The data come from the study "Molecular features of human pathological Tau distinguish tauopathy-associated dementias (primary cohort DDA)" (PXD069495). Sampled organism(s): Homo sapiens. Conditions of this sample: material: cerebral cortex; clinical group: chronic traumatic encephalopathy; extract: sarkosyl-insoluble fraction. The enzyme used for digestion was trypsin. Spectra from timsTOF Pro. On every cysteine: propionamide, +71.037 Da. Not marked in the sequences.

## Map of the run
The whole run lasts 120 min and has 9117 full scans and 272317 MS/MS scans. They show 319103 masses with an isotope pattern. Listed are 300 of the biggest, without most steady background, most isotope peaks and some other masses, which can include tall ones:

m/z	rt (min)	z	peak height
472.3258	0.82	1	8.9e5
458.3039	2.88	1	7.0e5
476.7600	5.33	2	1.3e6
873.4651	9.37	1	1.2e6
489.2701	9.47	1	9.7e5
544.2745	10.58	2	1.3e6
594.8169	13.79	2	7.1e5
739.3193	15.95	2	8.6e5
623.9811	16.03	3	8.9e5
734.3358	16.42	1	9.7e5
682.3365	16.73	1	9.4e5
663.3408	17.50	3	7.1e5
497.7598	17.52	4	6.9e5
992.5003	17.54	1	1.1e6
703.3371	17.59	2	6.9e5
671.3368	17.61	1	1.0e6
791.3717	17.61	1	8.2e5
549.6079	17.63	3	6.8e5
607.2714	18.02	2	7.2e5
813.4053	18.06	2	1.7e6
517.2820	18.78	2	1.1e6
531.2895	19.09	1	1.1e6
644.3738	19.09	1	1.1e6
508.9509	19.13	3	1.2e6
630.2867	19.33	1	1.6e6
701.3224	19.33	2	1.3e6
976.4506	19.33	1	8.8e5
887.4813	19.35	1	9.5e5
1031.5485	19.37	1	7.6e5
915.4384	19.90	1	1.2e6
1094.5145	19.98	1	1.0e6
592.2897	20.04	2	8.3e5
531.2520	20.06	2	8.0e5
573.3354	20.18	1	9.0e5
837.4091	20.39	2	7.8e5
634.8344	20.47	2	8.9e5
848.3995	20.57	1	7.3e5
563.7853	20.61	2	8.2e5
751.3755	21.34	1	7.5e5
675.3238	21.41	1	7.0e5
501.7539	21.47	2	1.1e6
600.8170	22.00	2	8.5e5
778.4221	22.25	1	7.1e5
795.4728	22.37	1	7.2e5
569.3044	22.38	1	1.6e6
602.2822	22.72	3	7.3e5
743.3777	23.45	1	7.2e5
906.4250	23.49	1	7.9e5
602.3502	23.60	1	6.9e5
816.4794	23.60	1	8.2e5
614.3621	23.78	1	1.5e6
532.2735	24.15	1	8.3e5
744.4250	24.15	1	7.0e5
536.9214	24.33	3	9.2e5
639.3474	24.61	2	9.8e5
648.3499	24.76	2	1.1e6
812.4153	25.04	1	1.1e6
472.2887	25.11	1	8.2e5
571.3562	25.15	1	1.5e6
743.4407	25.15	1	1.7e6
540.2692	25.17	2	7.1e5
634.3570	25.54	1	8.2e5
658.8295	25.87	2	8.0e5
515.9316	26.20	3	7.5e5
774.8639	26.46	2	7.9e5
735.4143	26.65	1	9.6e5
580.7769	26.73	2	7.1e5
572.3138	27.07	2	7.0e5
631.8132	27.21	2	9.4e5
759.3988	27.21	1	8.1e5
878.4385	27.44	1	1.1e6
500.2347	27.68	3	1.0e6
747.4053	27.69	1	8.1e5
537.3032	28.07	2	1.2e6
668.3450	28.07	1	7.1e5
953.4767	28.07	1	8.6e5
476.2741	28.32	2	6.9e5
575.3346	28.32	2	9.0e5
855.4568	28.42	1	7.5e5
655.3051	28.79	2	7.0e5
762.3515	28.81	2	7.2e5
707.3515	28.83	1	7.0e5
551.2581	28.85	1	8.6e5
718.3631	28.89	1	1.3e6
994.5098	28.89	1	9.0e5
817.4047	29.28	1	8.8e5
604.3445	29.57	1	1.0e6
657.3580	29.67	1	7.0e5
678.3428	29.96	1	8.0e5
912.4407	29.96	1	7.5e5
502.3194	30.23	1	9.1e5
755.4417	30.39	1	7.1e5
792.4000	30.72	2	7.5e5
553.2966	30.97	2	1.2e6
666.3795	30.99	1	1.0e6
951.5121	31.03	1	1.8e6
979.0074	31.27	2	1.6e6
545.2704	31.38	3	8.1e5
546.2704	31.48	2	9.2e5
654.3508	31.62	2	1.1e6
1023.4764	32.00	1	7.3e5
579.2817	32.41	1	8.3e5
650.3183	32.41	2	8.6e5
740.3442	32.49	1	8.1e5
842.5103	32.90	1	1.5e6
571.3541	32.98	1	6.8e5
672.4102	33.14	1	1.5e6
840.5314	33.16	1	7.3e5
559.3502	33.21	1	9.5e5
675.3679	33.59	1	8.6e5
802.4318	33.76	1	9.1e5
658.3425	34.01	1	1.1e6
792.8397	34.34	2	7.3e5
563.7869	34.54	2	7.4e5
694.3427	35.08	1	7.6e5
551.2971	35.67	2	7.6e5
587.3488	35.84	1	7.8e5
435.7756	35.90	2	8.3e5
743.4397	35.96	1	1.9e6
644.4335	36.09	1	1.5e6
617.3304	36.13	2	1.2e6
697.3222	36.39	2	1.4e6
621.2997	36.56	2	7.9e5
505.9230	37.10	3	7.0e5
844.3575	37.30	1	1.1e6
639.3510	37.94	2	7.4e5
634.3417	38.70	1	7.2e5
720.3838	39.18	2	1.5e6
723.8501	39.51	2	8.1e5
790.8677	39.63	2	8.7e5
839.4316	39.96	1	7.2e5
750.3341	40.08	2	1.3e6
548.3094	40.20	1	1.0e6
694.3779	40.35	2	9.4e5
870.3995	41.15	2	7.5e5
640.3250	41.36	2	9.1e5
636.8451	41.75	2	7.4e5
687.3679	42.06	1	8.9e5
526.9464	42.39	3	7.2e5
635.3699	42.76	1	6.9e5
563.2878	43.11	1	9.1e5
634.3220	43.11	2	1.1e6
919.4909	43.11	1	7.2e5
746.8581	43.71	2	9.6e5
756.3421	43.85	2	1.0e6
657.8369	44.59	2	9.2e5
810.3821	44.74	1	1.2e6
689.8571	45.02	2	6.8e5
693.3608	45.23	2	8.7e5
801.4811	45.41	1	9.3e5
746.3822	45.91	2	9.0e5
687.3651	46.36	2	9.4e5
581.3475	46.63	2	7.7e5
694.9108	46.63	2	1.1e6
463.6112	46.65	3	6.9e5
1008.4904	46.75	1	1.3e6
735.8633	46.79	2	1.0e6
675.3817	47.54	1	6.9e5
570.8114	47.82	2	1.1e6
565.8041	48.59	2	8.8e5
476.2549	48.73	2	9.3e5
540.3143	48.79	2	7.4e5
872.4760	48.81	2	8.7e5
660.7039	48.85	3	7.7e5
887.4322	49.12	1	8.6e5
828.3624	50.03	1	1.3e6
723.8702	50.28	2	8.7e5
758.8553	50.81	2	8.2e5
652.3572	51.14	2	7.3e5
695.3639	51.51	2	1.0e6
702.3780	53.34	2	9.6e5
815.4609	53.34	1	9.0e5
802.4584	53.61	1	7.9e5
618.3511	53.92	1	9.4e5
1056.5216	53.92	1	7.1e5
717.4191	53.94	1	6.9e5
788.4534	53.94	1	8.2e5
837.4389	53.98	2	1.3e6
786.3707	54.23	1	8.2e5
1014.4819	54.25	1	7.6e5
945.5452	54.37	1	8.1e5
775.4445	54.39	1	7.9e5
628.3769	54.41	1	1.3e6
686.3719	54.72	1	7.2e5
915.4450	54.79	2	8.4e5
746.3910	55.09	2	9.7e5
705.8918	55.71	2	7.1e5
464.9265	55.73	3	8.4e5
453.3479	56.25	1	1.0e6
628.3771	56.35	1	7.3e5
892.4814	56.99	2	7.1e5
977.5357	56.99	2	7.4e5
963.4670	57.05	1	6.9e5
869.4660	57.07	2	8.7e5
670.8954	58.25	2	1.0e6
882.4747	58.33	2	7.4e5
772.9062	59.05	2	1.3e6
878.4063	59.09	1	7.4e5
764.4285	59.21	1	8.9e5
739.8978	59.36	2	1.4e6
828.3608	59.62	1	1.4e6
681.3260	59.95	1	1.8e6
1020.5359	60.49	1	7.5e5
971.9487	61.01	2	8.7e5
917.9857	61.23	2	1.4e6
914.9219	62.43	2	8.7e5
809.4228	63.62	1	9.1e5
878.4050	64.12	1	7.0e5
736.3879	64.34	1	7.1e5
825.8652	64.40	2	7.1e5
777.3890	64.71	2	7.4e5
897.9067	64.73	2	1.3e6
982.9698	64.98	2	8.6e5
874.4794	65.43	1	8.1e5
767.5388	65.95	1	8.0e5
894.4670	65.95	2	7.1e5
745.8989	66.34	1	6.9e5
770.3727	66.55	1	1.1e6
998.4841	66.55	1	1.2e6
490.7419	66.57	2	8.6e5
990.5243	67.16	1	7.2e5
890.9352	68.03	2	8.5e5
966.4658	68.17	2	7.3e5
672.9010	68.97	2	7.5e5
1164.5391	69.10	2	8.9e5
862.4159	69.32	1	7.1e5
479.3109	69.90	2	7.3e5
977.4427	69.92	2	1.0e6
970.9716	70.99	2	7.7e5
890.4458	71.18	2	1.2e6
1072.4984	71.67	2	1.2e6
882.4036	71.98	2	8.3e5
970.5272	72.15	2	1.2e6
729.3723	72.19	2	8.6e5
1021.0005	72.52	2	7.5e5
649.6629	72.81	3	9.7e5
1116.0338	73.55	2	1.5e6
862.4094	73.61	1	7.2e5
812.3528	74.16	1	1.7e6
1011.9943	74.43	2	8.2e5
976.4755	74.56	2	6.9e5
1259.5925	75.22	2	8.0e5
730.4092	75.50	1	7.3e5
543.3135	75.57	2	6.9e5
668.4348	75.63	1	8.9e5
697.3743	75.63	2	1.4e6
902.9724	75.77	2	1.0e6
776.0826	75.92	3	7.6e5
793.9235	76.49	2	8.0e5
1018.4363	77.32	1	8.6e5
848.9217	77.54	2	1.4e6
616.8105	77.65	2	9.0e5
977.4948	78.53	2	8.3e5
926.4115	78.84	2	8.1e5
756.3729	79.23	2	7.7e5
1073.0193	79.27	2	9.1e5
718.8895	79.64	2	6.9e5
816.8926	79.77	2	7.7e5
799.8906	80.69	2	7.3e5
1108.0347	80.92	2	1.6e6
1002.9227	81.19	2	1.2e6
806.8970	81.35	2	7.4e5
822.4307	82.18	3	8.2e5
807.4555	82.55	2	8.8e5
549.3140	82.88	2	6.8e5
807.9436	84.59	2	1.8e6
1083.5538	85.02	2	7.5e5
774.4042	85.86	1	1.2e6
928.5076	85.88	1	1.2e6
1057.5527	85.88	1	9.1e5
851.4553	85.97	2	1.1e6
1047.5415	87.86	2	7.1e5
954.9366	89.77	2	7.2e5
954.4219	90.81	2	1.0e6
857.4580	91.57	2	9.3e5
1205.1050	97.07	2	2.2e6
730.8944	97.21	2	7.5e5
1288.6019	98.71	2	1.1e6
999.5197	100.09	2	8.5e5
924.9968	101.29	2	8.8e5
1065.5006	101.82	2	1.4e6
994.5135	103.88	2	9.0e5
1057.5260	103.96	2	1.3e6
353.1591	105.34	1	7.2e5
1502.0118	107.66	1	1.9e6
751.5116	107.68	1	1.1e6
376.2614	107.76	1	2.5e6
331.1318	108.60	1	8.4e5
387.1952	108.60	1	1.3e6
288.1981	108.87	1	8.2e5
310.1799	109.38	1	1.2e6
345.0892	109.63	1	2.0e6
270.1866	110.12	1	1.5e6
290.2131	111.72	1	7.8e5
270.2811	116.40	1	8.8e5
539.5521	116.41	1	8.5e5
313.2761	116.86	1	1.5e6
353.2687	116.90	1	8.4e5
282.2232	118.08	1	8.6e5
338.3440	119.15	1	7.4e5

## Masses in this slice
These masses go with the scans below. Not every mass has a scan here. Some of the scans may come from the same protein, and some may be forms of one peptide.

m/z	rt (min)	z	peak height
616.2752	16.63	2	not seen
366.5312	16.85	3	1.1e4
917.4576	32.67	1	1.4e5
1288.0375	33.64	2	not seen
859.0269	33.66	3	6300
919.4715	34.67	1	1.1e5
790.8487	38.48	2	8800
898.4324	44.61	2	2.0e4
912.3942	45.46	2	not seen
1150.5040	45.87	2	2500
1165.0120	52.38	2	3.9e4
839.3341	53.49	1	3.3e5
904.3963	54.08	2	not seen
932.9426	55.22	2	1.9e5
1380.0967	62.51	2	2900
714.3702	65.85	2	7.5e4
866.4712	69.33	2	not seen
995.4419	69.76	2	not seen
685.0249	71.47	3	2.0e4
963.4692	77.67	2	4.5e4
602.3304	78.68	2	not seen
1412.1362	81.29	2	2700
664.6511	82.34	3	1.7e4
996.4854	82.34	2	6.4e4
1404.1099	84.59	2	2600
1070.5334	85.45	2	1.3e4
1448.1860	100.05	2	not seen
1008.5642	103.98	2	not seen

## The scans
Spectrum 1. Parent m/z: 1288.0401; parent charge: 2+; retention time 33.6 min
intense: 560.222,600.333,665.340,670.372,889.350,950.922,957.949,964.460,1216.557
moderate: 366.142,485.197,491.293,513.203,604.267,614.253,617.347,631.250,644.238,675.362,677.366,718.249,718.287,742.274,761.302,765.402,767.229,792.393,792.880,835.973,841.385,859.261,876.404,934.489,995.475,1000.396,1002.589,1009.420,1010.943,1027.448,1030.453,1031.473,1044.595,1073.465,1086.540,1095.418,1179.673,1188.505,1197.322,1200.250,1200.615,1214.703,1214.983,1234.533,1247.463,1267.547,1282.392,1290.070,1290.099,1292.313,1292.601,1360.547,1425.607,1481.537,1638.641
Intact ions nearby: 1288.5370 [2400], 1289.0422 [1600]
Labelled peaks: y6 (665.340), y11 (1216.557), b5 (560.222), b6 (631.250), b8 (889.350), b22(2+) (1214.983)
Best hit: AETEEAEEPEEDGEEHVCVSASK
Confidence: 90%
Could also be: none in contention
Protein: Microtubule-associated protein 1B (MAP1B, P46821)

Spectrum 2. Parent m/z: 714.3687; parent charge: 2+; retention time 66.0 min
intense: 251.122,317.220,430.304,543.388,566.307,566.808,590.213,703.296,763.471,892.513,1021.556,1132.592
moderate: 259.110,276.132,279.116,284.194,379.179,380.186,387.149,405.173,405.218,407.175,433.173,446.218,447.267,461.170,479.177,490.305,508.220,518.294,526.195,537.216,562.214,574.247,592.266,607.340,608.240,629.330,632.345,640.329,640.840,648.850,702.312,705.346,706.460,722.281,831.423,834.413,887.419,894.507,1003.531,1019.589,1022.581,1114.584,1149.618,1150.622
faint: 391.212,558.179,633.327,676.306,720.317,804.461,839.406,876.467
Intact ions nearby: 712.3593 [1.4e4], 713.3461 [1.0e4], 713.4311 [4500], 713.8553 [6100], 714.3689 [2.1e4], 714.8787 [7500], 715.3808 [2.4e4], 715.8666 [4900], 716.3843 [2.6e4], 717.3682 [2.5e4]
Labelled peaks: y3 (317.220), y4 (430.304), y5 (543.388), y6 (706.460), y7 (763.471), y8 (892.513), y9 (1021.556), y10 (1149.618), y11(2+) (648.850), b2 (279.116), b3 (407.175), b6 (722.281), y9-18 (1003.531), y10-17 (1132.592), y10-18(2+) (566.307), y10-17(2+) (566.808), y11-17(2+) (640.329), a2 (251.122), a3 (379.179), int QEE (387.149), int EEGY (479.177), y10 isotope (1150.622)
Best hit: MFQEEGYIIAVK
Confidence: 99%
Could also be: none in contention
Protein: Ras GTPase-activating protein 2 (RASA2, Q15283)

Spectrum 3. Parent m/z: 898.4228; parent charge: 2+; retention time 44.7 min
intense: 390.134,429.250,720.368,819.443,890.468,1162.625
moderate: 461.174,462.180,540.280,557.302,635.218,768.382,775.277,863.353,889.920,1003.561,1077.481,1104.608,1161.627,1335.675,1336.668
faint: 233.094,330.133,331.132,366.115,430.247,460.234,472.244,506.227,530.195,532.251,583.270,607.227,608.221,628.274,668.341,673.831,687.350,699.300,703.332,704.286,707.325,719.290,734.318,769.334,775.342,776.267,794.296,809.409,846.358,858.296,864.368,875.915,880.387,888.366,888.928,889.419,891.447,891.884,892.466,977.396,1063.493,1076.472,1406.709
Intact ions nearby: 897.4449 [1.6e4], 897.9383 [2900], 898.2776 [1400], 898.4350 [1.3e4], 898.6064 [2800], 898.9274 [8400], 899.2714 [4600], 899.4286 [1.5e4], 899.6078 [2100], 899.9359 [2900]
Labelled peaks: y4 (429.250), y5 (557.302), y6 (720.368), y7 (819.443), y8 (890.468), y9 (1003.561), y10 (1104.608), y11 (1161.627), y12 (1335.675), y12(2+) (668.341), y13 (1406.709), y14(2+) (768.382), b3 (390.134), b4 (461.174), b5 (635.218), b9 (977.396), b10 (1076.472), y5-17 (540.280), y6-17 (703.332), b7-18 (775.277), b8-18 (888.366), a2 (233.094), a5 (607.227), prec-18(2+) (889.419), prec-17(2+) (889.920), int EEA (330.133), b10 isotope (1077.481), y11 isotope (1162.625), y12 isotope (1336.668)
Best hit: MEEACGTIAVYQGPQK
Confidence: 99%
Could also be: none in contention
Protein: Ras GTPase-activating protein 2 (RASA2, Q15283)

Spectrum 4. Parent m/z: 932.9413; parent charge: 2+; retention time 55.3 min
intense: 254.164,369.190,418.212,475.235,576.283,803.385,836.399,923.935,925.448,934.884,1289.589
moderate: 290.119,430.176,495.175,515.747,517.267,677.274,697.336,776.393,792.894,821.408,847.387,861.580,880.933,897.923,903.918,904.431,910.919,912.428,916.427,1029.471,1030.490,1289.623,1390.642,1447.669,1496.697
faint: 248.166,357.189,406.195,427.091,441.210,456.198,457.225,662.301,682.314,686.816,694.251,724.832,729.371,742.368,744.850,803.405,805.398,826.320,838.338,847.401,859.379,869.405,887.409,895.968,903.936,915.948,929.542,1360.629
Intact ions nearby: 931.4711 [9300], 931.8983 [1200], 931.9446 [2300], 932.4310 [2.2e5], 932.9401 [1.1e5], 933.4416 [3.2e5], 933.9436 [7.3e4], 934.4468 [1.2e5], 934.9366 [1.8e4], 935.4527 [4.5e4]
Labelled peaks: no ion series assigned
Best hit: no confident match

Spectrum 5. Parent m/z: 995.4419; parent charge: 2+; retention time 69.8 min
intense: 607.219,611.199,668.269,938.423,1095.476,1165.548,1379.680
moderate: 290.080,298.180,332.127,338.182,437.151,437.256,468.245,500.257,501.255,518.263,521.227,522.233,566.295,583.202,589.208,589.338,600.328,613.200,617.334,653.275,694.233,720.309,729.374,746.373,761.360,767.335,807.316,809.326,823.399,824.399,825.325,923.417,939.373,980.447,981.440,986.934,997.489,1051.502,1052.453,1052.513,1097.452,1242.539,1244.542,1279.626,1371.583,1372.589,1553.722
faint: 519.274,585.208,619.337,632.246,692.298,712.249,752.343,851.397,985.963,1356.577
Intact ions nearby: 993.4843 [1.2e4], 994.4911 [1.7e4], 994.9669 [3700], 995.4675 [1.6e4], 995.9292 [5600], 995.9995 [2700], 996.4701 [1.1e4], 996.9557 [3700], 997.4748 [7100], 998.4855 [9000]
Labelled peaks: y2 (338.182), y3 (437.256), y4 (566.295), y6 (823.399), y7 (938.423), y8 (1051.502), y9 (1165.548), y11 (1379.680), y12 (1553.722), b2 (290.080), b3 (437.151), b4 (611.199), b5 (712.249), b6 (825.325), b7 (939.373), b8 (1052.453), b5-18 (694.233), b6-18 (807.316), a4 (583.202), prec-17(2+) (986.934), int EEVY (521.227), y6 isotope (824.399), y8 isotope (1052.513)
Best hit: DCFCTINLDQEEVYR
Confidence: 99%
Could also be: none in contention
Protein: Ras GTPase-activating protein 2 (RASA2, Q15283)

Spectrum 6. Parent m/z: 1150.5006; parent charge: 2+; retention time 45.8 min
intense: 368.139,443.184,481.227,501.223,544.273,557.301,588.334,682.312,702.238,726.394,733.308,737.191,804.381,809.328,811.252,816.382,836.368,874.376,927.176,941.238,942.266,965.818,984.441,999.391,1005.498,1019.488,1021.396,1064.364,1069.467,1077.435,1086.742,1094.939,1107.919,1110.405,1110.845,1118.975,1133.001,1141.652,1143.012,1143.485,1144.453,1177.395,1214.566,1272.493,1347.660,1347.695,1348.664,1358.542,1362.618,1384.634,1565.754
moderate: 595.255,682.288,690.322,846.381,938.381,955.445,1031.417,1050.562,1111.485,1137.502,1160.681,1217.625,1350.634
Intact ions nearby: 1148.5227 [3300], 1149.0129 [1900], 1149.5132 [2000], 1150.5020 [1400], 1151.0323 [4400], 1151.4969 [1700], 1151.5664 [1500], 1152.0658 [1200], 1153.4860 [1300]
Labelled peaks: y4 (595.255), y5 (682.288), y8 (999.391), y10 (1143.485), y12 (1358.542), b11 (1214.566), b13-18 (1384.634)
Best hit: IAELEEEQSQGSTTN(+0.98)SDWM(+15.99)K
Confidence: 35%
Could also be: IAELEEEQSQ(+0.98)GSTTNSDWM(+15.99)K (prob. 10%)
The doubt is over which residue is modified.
Protein: Microtubule-associated protein 1B (MAP1B, P46821), if the peptide is right

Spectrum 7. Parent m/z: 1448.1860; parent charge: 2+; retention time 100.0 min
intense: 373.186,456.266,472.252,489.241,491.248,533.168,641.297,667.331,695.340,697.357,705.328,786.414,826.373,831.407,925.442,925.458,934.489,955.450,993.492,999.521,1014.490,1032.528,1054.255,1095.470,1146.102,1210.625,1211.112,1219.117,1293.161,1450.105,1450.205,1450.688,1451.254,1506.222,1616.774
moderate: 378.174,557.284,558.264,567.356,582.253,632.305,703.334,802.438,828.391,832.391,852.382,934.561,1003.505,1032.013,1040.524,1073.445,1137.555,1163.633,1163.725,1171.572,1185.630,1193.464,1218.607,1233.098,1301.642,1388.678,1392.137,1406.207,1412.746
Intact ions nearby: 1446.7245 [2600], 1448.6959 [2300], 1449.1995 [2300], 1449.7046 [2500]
Labelled peaks: y4 (489.241), y7 (852.382), y9 (1095.470), b5 (582.253), b6 (695.340), b7 (826.373), b8 (925.442), y6-18 (705.328)
Best hit: (-17.03)-QQDLNIMVLASSSTVVMQDESFPACK
Confidence: 90%
Could also be: none in contention
Protein: Microtubule-associated protein 1B (MAP1B, P46821)

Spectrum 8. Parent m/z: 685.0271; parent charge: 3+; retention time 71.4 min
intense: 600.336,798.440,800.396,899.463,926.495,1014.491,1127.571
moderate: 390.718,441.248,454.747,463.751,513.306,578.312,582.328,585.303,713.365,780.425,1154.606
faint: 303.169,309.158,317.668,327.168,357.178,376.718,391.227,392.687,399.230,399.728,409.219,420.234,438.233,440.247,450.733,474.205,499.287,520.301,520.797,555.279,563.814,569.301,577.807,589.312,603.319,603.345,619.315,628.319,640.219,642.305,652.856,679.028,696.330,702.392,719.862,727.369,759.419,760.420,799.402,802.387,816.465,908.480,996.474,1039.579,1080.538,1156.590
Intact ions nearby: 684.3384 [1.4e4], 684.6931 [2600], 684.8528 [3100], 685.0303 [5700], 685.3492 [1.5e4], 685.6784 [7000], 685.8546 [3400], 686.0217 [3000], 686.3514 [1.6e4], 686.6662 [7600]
Labelled peaks: y4 (438.233), y5 (585.303), y6 (713.365), y7 (800.396), y8 (899.463), y9 (1014.491), y10 (1127.571), y11(2+) (628.319), y13(2+) (727.369), b5 (513.306), b6 (600.336), b8 (798.440), b9 (926.495), b9(2+) (463.751), b10 (1039.579), b11 (1154.606), b11(2+) (577.807), y6-17 (696.330), y9-18 (996.474), y10-18(2+) (555.279), y11-18(2+) (619.315), b6-18 (582.328), b8-18 (780.425), b8-18(2+) (390.718), b9-18 (908.480), b9-18(2+) (454.747), prec-18(3+) (679.028), int PTQ-18 (309.158), int PTQ (327.168), int QID (357.178), int PTQI (440.247)
Best hit: KLGDVSPTQIDVSQFGSFK
Confidence: 99%
Could also be: none in contention
Protein: Microtubule-associated protein 1B (MAP1B, P46821)

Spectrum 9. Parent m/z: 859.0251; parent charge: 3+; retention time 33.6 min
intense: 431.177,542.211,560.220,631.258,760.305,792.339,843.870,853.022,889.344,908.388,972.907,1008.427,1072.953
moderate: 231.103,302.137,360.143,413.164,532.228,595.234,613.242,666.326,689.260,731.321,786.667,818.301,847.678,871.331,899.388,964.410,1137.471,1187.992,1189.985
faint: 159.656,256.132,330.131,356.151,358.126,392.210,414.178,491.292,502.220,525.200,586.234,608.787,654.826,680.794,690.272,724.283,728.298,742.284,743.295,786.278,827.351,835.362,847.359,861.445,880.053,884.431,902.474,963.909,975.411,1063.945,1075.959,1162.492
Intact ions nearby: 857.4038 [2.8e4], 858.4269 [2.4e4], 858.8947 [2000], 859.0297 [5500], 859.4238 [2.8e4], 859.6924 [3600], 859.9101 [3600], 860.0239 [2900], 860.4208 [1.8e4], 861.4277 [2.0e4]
The same neutral mass as scan 1, in a different charge state and at about the same time. Shared peaks include that scan's b5, b6 and b8.
Labelled peaks: y4 (392.210), y11(2+) (608.787), y15(2+) (843.870), y16(2+) (908.388), y17(2+) (972.907), y18(2+) (1008.427), y19(2+) (1072.953), y20(2+) (1137.471), y21(2+) (1187.992), b3 (302.137), b4 (431.177), b5 (560.220), b6 (631.258), b7 (760.305), b8 (889.344), y8-17 (884.431), y15-17(2+) (835.362), y16-18(2+) (899.388), y17-18(2+) (963.909), y17-17(2+) (964.410), y19-18(2+) (1063.945), b4-18 (413.164), b5-18 (542.211), b6-18 (613.242), b7-18 (742.284), b8-18 (871.331), a5 (532.228), prec-18(3+) (853.022), int EEA (330.131), int ETE (360.143)
Best hit: AETEEAEEPEEDGEEHVCVSASK
Confidence: 90%
Could also be: none in contention
Protein: Microtubule-associated protein 1B (MAP1B, P46821)

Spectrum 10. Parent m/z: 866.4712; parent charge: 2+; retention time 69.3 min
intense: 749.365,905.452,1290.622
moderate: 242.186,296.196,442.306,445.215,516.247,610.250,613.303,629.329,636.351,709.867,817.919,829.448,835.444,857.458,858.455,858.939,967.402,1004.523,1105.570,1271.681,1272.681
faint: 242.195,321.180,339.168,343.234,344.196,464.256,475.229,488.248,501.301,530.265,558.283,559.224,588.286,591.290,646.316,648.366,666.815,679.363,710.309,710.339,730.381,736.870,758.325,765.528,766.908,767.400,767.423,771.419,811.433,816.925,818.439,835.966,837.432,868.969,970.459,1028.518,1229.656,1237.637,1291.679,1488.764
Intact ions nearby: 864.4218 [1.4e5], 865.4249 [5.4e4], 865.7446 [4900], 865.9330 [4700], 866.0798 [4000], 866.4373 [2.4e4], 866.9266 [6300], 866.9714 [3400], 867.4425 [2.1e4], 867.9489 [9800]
Labelled peaks: y3 (321.180), y5 (610.250), y8 (967.402), y11 (1290.622), y12(2+) (709.867), y14(2+) (816.925), b4 (442.306), b7 (765.528), y10-18(2+) (588.286), b3-18 (296.196), prec-18(2+) (857.458), int TLK (343.234)
Best hit: VTLKPILDEICDSSK
Confidence: 90%
Could also be: none in contention
Protein: Ras GTPase-activating protein 2 (RASA2, Q15283)
Probable second peptide in the scan: VPTM(+15.99)ALTVGVGTVMDAR (2+), giving b4 (445.215), b5 (516.247), y5 (591.290), b7 (730.381), y7 (749.365), b8 (829.448), y9 (905.452), y10 (1004.523), y11 (1105.570)

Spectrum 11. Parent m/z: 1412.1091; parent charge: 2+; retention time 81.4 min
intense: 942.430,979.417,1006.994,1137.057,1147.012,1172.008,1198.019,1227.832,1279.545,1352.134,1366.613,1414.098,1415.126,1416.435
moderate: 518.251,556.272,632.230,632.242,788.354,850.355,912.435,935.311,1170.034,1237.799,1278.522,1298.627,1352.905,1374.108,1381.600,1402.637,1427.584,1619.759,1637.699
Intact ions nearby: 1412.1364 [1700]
Labelled peaks: y8 (942.430), b8 (850.355), b9 (979.417), y11-17 (1279.545), y12-17 (1366.613), b6-18 (632.230)
Best hit: SEQSSMSIEFGQESPEQSLAM(+15.99)DFSR
Confidence: 60%
Could also be: none in contention
Protein: Microtubule-associated protein 1B (MAP1B, P46821), if the peptide is right

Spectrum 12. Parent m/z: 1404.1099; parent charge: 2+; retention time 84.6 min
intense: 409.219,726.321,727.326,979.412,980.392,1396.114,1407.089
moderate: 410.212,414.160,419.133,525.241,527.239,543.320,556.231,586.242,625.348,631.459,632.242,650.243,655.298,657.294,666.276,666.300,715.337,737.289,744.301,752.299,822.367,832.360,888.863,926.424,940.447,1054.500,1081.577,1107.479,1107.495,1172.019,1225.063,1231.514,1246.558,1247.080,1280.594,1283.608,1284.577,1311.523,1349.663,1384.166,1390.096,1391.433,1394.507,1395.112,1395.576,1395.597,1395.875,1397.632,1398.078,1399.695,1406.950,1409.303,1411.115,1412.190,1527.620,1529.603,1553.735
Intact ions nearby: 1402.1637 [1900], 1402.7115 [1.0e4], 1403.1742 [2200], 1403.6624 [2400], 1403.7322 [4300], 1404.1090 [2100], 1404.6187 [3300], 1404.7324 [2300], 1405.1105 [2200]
Labelled peaks: y3 (409.219), y5 (655.298), y6 (726.321), y8 (926.424), y9 (1054.500), y11 (1280.594), b6 (650.243), b7 (737.289), b9 (979.412), b14 (1527.620), y7-17 (822.367), b4-18 (414.160), b6-18 (632.242), b8-18 (832.360), prec-18(2+) (1395.112), prec-17(2+) (1395.597)
Best hit: SEQSSMSIEFGQESPEQSLAMDFSR
Confidence: 90%
Could also be: none in contention
Protein: Microtubule-associated protein 1B (MAP1B, P46821)

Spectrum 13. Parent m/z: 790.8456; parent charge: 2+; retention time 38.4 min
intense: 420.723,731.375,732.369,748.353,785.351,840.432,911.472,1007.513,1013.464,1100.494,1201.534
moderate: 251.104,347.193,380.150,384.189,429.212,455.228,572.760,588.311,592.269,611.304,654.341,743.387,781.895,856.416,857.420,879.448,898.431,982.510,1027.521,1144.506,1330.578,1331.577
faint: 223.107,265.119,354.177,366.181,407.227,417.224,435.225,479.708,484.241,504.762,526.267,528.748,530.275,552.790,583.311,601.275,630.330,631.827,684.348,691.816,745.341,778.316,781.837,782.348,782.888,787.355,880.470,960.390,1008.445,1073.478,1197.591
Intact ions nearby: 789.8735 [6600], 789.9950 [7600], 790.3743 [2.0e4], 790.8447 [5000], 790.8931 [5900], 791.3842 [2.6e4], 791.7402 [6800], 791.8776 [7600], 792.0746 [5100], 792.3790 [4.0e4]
Labelled peaks: y3 (347.193), y5 (611.304), y6 (785.351), y7 (898.431), y8 (1013.464), y9 (1100.494), y10 (1201.534), y10(2+) (601.275), y11 (1330.578), b2 (251.104), b3 (380.150), y10-18(2+) (592.269), b7-18 (778.316), a2 (223.107), prec-18(2+) (781.837), y11 isotope (1331.577)
Best hit: SYETSDLCYTAEK
Confidence: 99%
Could also be: none in contention
Protein: Microtubule-associated protein 1B (MAP1B, P46821)

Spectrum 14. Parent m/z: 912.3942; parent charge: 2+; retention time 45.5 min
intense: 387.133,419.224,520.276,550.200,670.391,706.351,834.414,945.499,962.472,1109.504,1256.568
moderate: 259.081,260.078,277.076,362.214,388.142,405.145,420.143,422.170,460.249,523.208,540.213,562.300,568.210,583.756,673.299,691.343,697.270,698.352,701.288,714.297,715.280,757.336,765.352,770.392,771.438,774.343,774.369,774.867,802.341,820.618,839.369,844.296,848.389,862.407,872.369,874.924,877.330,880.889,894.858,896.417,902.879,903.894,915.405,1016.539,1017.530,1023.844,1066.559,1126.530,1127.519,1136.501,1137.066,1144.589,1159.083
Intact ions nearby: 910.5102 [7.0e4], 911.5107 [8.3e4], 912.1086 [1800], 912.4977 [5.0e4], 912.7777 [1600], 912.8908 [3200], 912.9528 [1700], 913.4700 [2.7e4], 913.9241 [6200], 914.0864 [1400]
Labelled peaks: y4 (419.224), y5 (520.276), y6 (706.351), y7 (834.414), y8 (962.472), y9 (1109.504), y10 (1256.568), y12(2+) (774.343), b3 (405.145), b4 (568.210), b5 (715.280), y12-18(2+) (765.352), y13-17(2+) (839.369), b3-18 (387.133), b4-18 (550.200), b5-18 (697.270), b6-18 (844.296), a4 (540.213), prec-17(2+) (903.894)
Best hit: EM(+15.99)QYFM(+15.99)QQWTGTNK
Confidence: 99%
Could also be: none in contention
Protein: Microtubule-associated protein 1B (MAP1B, P46821)

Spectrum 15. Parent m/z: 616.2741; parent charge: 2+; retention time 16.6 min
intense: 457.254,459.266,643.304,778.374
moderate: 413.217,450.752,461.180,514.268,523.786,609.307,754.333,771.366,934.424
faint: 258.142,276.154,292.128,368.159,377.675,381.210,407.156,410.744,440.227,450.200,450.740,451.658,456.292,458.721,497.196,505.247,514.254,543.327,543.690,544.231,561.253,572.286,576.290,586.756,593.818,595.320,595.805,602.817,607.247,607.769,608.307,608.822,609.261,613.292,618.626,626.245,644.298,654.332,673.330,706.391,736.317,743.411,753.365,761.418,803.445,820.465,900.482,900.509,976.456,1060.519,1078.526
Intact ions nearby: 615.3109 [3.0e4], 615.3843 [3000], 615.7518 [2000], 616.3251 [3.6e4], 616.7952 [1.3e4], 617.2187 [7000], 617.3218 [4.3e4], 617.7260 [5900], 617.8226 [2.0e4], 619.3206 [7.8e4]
Labelled peaks: y2 (276.154), y3 (413.217), y4 (514.268), y5 (643.304), y6 (771.366), y7 (934.424), b3 (461.180), y2-18 (258.142), y6-18 (753.365), y6-17 (754.333), y6-17(2+) (377.675), prec-17(2+) (607.769), int ETH (368.159), int ETHE (497.196), int WYQE (607.247)
Best hit: (-18.01)-EWYQETHEK
Confidence: 70%
Could also be: none in contention
Protein: Microtubule-associated protein 1B (MAP1B, P46821), if the peptide is right

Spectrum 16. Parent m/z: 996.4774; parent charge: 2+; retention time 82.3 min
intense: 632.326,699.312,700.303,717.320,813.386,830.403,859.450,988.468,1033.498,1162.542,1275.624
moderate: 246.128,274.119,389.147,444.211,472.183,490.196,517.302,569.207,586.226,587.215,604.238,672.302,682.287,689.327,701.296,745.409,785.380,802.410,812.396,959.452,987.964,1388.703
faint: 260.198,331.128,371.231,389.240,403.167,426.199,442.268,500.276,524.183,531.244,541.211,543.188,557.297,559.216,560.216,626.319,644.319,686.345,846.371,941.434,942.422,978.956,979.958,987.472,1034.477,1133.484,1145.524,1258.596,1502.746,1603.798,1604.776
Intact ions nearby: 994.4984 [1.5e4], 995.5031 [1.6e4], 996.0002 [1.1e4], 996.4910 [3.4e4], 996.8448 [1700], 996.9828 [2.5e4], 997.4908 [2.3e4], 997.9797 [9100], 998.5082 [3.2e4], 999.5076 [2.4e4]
Labelled peaks: y2 (260.198), y3 (389.240), y4 (517.302), y5 (632.326), y6 (745.409), y7 (859.450), y8 (1033.498), y9 (1162.542), y10 (1275.624), y11 (1388.703), y12 (1502.746), y13 (1603.798), y13(2+) (802.410), b2 (274.119), b3 (389.147), b4 (490.196), b5 (604.238), b6 (717.320), b7 (830.403), b8 (959.452), b9 (1133.484), y3-18 (371.231), y4-17 (500.276), y9-17 (1145.524), y10-17 (1258.596), y11-17(2+) (686.345), b4-18 (472.183), b5-18 (586.226), b5-17 (587.215), b6-18 (699.312), b6-17 (700.303), b7-18 (812.396), b7-17 (813.386), b8-18 (941.434), b8-17 (942.422), a2 (246.128), a6 (689.327), prec-18(2+) (987.472), prec-17(2+) (987.964), int TNLI (442.268), int DTNL (444.211), prec-17(2+) isotope (988.468)
Best hit: SWDTNLIECNLDQELK
Confidence: 99%
Could also be: none in contention
Protein: Microtubule-associated protein 1B (MAP1B, P46821)

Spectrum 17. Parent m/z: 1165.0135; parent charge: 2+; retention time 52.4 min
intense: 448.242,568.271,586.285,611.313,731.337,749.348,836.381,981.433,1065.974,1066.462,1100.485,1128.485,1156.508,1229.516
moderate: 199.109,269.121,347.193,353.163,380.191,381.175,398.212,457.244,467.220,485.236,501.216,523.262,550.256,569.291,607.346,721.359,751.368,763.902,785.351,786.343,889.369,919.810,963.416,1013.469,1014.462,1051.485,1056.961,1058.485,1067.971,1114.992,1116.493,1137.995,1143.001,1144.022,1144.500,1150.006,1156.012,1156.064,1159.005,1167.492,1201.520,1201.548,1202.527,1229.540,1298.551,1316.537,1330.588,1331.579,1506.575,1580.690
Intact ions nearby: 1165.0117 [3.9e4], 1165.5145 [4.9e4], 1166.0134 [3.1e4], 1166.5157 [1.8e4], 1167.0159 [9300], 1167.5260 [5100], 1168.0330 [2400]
Against scan 13, this peptide measures about 748.34 Da heavier. The peaks in common include that scan's y3, y5, y6, y8, y9, y10 and y11. Moved by the same mass: that scan's b3 to 1128.485 (b10 here).
Labelled peaks: y3 (347.193), y4 (448.242), y5 (611.313), y6 (785.351), y8 (1013.469), y9 (1100.485), y10 (1201.548), y11 (1330.588), y13 (1580.690), y18(2+) (1065.974), b2 (199.109), b5 (485.236), b6 (586.285), b7 (749.348), b8 (836.381), b10 (1128.485), b11 (1229.540), y18-18(2+) (1056.961), b4-18 (380.191), b4-17 (381.175), b5-18 (467.220), b6-18 (568.271), b7-18 (731.337), b9-18 (981.433), b12-18 (1298.551), a5 (457.244), a7 (721.359), prec-18(2+) (1156.012), prec-17(2+) (1156.508)
Best hit: TPQASTYSYETSDLCYTAEK
Confidence: 98%
Could also be: none in contention
Protein: Microtubule-associated protein 1B (MAP1B, P46821)

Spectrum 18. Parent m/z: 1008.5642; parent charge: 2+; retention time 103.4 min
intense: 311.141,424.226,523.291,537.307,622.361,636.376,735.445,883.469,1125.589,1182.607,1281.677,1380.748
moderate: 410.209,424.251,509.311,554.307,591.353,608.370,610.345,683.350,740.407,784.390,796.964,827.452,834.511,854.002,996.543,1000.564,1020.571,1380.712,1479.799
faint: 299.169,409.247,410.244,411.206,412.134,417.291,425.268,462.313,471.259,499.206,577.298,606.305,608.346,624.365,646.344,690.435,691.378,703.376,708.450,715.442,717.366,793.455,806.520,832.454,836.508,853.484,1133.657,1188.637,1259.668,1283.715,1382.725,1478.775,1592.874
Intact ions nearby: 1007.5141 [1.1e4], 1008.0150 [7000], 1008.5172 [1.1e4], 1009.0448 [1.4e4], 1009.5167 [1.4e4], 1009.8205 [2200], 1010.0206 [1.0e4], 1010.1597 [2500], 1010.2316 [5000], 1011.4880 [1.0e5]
Labelled peaks: y3 (425.268), y4 (554.307), y5 (683.350), y6 (784.390), y7 (883.469), y8 (996.543), y9 (1125.589), y10 (1182.607), y11 (1281.677), y12 (1380.748), y13 (1479.799), y13(2+) (740.407), y14 (1592.874), y14(2+) (796.964), y15(2+) (853.484), b2 (311.141), b3 (424.226), b4 (537.307), b5 (636.376), b6 (735.445), b7 (834.511), b9 (1020.571), b10 (1133.657), a4 (509.311), a7 (806.520)
Best hit: FYLLVVVGEIVTEEHLR
Confidence: 99%
Could also be: none in contention
Protein: Microtubule-associated protein 1B (MAP1B, P46821)

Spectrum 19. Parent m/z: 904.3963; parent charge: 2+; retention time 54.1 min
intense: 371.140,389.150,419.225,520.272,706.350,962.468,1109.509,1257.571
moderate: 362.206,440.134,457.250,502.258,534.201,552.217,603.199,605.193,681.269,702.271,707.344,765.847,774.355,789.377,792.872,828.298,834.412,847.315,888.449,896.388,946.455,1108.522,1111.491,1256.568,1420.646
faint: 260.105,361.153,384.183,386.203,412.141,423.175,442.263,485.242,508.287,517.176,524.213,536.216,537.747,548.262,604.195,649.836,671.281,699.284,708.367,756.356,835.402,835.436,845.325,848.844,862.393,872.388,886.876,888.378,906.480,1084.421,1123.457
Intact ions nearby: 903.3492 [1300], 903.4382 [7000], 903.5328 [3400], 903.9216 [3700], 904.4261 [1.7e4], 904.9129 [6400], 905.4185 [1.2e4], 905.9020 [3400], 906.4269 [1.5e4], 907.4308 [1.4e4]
Against scan 14, the neutral mass is about 16.00 Da lighter. The peaks in common include that scan's y4, y5, y6, y7, y8, y9, y10 and y12(2+). Shifted by that mass: that scan's b3 to 389.150, b4 to 552.217, b5 to 699.284.
Labelled peaks: y3 (362.206), y4 (419.225), y5 (520.272), y6 (706.350), y7 (834.412), y8 (962.468), y9 (1109.509), y10 (1256.568), y12(2+) (774.355), b3 (389.150), b4 (552.217), b5 (699.284), y5-18 (502.258), y12-17(2+) (765.847), b3-18 (371.140), b4-18 (534.201), b5-18 (681.269), b6-18 (828.298), b8-18 (1084.421), a3 (361.153), int MQ (260.105), y10 isotope (1257.571)
Best hit: EMQYFM(+15.99)QQWTGTNK
Confidence: 99%
Could also be: none in contention
Protein: Microtubule-associated protein 1B (MAP1B, P46821)

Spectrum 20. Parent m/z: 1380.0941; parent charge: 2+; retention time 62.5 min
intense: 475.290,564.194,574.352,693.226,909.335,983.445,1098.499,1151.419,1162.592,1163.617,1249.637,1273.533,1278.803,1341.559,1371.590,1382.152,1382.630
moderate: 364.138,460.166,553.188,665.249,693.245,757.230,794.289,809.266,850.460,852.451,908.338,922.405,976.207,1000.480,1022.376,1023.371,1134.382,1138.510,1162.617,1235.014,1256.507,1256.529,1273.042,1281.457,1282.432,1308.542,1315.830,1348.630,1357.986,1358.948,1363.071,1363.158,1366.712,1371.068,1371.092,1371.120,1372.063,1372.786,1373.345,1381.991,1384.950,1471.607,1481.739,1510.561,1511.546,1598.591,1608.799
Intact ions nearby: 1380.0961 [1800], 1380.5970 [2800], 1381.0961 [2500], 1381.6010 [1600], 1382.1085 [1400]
Labelled peaks: y4 (475.290), y5 (574.352), y7 (850.460), y10 (1162.617), y11 (1249.637), y14 (1608.799), y17(2+) (983.445), y19(2+) (1098.499), y22(2+) (1273.042), b5 (564.194), b6 (693.245), b7 (794.289), b8 (908.338), b9 (1022.376), b10 (1151.419), b13 (1510.561), b10-17 (1134.382), a6 (665.249), prec-18(2+) (1371.092), prec-17(2+) (1371.590), int DETN (460.166), b9 isotope (1023.371), y22(2+) isotope (1273.533)
Best hit: DVM(+15.99)SDETNNEETESPSQEFVNITK
Confidence: 99%
Could also be: none in contention
Protein: Microtubule-associated protein 1B (MAP1B, P46821)

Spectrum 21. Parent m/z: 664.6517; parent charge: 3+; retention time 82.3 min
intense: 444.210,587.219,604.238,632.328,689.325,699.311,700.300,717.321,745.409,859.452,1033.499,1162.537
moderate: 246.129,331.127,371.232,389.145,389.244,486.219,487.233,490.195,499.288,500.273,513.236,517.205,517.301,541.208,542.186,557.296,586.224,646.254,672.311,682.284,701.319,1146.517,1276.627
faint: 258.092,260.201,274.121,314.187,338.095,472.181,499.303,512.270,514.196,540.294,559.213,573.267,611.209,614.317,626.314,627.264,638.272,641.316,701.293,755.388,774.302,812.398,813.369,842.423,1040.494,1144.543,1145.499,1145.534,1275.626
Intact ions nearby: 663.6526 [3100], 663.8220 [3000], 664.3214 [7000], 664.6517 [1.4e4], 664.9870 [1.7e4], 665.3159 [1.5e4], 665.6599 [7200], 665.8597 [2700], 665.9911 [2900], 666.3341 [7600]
Same neutral mass as scan 16, at another charge and at about the same time. Recurring here: that scan's y3, y4, y5, y6, y7, y8, y9 and y10.
Labelled peaks: y2 (260.201), y3 (389.244), y4 (517.301), y5 (632.328), y6 (745.409), y7 (859.452), y8 (1033.499), y9 (1162.537), y10 (1275.626), b2 (274.121), b3 (389.145), b4 (490.195), b5 (604.238), b6 (717.321), y3-18 (371.232), y4-18 (499.288), y4-17 (500.273), y5-18 (614.317), y7-17 (842.423), y9-18 (1144.543), y9-17(2+) (573.267), b4-18 (472.181), b5-18 (586.224), b6-18 (699.311), b6-17 (700.300), b7-18 (812.398), a6 (689.325), int DTN (331.127), int DTNL (444.210), int LDQE (486.219), int WDTN (517.205), y10 isotope (1276.627)
Best hit: SWDTNLIECNLDQELK
Confidence: 99%
Could also be: none in contention
Protein: Microtubule-associated protein 1B (MAP1B, P46821)

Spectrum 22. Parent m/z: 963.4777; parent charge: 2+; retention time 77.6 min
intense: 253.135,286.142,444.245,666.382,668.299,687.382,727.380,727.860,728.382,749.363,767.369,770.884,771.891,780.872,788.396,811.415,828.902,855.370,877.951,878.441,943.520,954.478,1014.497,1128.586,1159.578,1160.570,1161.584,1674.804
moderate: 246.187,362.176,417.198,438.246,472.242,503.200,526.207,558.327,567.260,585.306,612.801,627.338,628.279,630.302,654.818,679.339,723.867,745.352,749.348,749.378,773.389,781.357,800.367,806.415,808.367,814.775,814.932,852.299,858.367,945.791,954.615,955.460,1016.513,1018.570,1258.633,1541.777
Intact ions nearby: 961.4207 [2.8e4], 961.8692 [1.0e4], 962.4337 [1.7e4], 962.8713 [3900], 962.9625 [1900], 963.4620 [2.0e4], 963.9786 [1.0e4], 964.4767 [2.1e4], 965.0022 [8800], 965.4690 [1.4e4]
Labelled peaks: y5 (585.306), y9 (1014.497), y12(2+) (679.339), y13(2+) (727.860), y14 (1541.777), y16(2+) (878.441), b3 (286.142), b5 (472.242), prec-18(2+) (954.478)
Best hit: LGDVSPTQ(+0.98)IDVSQFGSFK
Confidence: 55%
Could also be: LGDVSPTQIDVSQFGSFK at M+1 (prob. 15%)
Deamidation and a 13C precursor both add about 1 Da.
Protein: Microtubule-associated protein 1B (MAP1B, P46821), if the peptide is right

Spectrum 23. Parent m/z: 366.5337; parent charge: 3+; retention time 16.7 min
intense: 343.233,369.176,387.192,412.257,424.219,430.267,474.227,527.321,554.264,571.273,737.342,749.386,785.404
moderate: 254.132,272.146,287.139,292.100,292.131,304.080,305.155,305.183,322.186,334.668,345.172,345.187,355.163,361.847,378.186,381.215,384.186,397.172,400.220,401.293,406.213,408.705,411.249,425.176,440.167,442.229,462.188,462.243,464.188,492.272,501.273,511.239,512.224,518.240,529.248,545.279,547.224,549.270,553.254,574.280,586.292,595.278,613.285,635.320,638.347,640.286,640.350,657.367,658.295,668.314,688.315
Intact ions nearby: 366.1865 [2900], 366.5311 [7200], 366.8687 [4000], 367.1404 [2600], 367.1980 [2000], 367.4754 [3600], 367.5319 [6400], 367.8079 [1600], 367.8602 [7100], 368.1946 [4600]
Labelled peaks: y3 (343.233), y4 (430.267), y5 (527.321), y7 (785.404), b4 (442.229), b5 (571.273), b6(2+) (334.668), b7(2+) (378.186), y4-18 (412.257), y6-18 (638.347), b4-18 (424.219), b5-18 (553.254), b7-18 (737.342), b7-18(2+) (369.176), int PSPV (381.215)
Best hit: PSKEEPSPVK
Confidence: 98%
Could also be: none in contention
Protein: Microtubule-associated protein 1B (MAP1B, P46821)

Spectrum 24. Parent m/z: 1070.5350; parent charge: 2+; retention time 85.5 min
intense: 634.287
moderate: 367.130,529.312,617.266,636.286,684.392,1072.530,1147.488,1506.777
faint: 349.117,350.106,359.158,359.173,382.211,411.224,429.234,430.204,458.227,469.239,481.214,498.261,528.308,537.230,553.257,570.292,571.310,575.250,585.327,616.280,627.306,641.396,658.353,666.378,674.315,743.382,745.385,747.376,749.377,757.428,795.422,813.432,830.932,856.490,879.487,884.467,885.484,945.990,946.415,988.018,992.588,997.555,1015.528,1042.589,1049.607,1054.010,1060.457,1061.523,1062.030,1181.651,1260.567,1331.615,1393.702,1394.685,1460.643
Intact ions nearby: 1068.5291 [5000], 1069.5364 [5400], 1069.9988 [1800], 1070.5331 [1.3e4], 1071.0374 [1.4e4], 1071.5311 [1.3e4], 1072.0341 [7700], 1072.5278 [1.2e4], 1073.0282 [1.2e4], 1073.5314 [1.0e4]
Labelled peaks: y3 (367.130), y5 (537.230), y6 (634.287), y7 (747.376), b5 (528.308), b6 (641.396), b8 (879.487), b9 (992.588), b10 (1049.607), b13 (1393.702), b14 (1506.777), b16(2+) (830.932), b19(2+) (988.018), y3-18 (349.117), y3-17 (350.106), y6-64 (570.292), y6-18 (616.280), y6-17 (617.266), b14-17(2+) (745.385), prec-18(2+) (1061.523), prec-17(2+) (1062.030), int NLPG (382.211), int DSIL (429.234), int PGINS (469.239)
Best hit: VDSILLTHIGDDNLPGINSM(+15.99)
Confidence: 99%
Could also be: none in contention
Protein: Microtubule-associated protein 1B (MAP1B, P46821)

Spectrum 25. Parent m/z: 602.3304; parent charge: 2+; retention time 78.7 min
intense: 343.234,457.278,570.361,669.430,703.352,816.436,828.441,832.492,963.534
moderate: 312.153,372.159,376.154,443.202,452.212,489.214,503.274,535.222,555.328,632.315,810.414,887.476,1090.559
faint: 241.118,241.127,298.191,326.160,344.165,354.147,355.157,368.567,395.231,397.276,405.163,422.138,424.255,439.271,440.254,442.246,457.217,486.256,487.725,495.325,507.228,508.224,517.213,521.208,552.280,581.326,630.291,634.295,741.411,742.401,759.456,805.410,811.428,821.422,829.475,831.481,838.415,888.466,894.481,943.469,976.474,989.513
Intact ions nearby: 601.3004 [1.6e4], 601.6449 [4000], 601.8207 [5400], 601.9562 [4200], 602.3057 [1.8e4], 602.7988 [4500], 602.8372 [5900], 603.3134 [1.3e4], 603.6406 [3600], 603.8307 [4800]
Labelled peaks: y3 (343.234), y4 (457.278), y5 (570.361), y6 (669.430), y7 (832.492), y9 (1090.559), b3 (372.159), b4 (535.222), b5 (634.295), y4-17 (440.254), b3-18 (354.147), b4-18 (517.213), a3 (344.165), a4 (507.228), int E(-18.01)M(+15.99)Y (422.138), int VLNP (424.255), int E(-18.01)M(+15.99)YV (521.208)
Best hit: LE(-18.01)M(+15.99)YVLNPVK
Confidence: 90%
Could also be: none in contention
Protein: Microtubule-associated protein 1B (MAP1B, P46821)

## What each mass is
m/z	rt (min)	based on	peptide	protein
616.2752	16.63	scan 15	(-18.01)-EWYQETHEK (uncertain)	MAP1B, if the peptide is right
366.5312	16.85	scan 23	PSKEEPSPVK	MAP1B
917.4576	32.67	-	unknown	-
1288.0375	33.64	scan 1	AETEEAEEPEEDGEEHVCVSASK	MAP1B
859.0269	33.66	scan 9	AETEEAEEPEEDGEEHVCVSASK	MAP1B
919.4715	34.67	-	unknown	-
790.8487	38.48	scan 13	SYETSDLCYTAEK	MAP1B
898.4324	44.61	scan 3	MEEACGTIAVYQGPQK	RASA2
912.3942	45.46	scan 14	EM(+15.99)QYFM(+15.99)QQWTGTNK	MAP1B
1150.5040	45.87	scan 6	IAELEEEQSQGSTTN(+0.98)SDWM(+15.99)K (only a guess)	MAP1B, if the peptide is right
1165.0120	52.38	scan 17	TPQASTYSYETSDLCYTAEK	MAP1B
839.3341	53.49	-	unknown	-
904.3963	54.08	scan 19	EMQYFM(+15.99)QQWTGTNK	MAP1B
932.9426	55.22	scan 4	unknown	-
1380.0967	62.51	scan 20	DVM(+15.99)SDETNNEETESPSQEFVNITK	MAP1B
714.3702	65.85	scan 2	MFQEEGYIIAVK	RASA2
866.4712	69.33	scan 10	VTLKPILDEICDSSK	RASA2
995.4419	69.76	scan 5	DCFCTINLDQEEVYR	RASA2
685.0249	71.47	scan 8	KLGDVSPTQIDVSQFGSFK	MAP1B
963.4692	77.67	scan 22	LGDVSPTQ(+0.98)IDVSQFGSFK (uncertain)	MAP1B, if the peptide is right
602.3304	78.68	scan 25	LE(-18.01)M(+15.99)YVLNPVK	MAP1B
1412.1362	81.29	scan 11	SEQSSMSIEFGQESPEQSLAM(+15.99)DFSR (uncertain)	MAP1B, if the peptide is right
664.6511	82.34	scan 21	SWDTNLIECNLDQELK	MAP1B
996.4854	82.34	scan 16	SWDTNLIECNLDQELK	MAP1B
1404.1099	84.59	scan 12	SEQSSMSIEFGQESPEQSLAMDFSR	MAP1B
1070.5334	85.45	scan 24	VDSILLTHIGDDNLPGINSM(+15.99)	MAP1B
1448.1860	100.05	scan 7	(-17.03)-QQDLNIMVLASSSTVVMQDESFPACK	MAP1B
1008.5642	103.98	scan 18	FYLLVVVGEIVTEEHLR	MAP1B

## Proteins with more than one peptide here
- Scans 1, 7, 8, 9, 12, 13, 14, 16, 17, 18, 19, 20, 21, 23, 24 and 25: 13 peptides of Microtubule-associated protein 1B (MAP1B, P46821). These scans cover residues 37-53, 65-80, 304-323, 420-429, 433-446, 608-617, 946-968, 1141-1164, 1496-1514, 1640-1664, 2051-2070 and 2440-2465 of its 2468 residues. Scans 6, 11, 15 and 22 may belong here too.
- Scans 2, 3, 5 and 10: 4 peptides of Ras GTPase-activating protein 2 (RASA2, Q15283). These scans cover residues 61-75, 420-434, 572-583 and 776-791 of its 850 residues.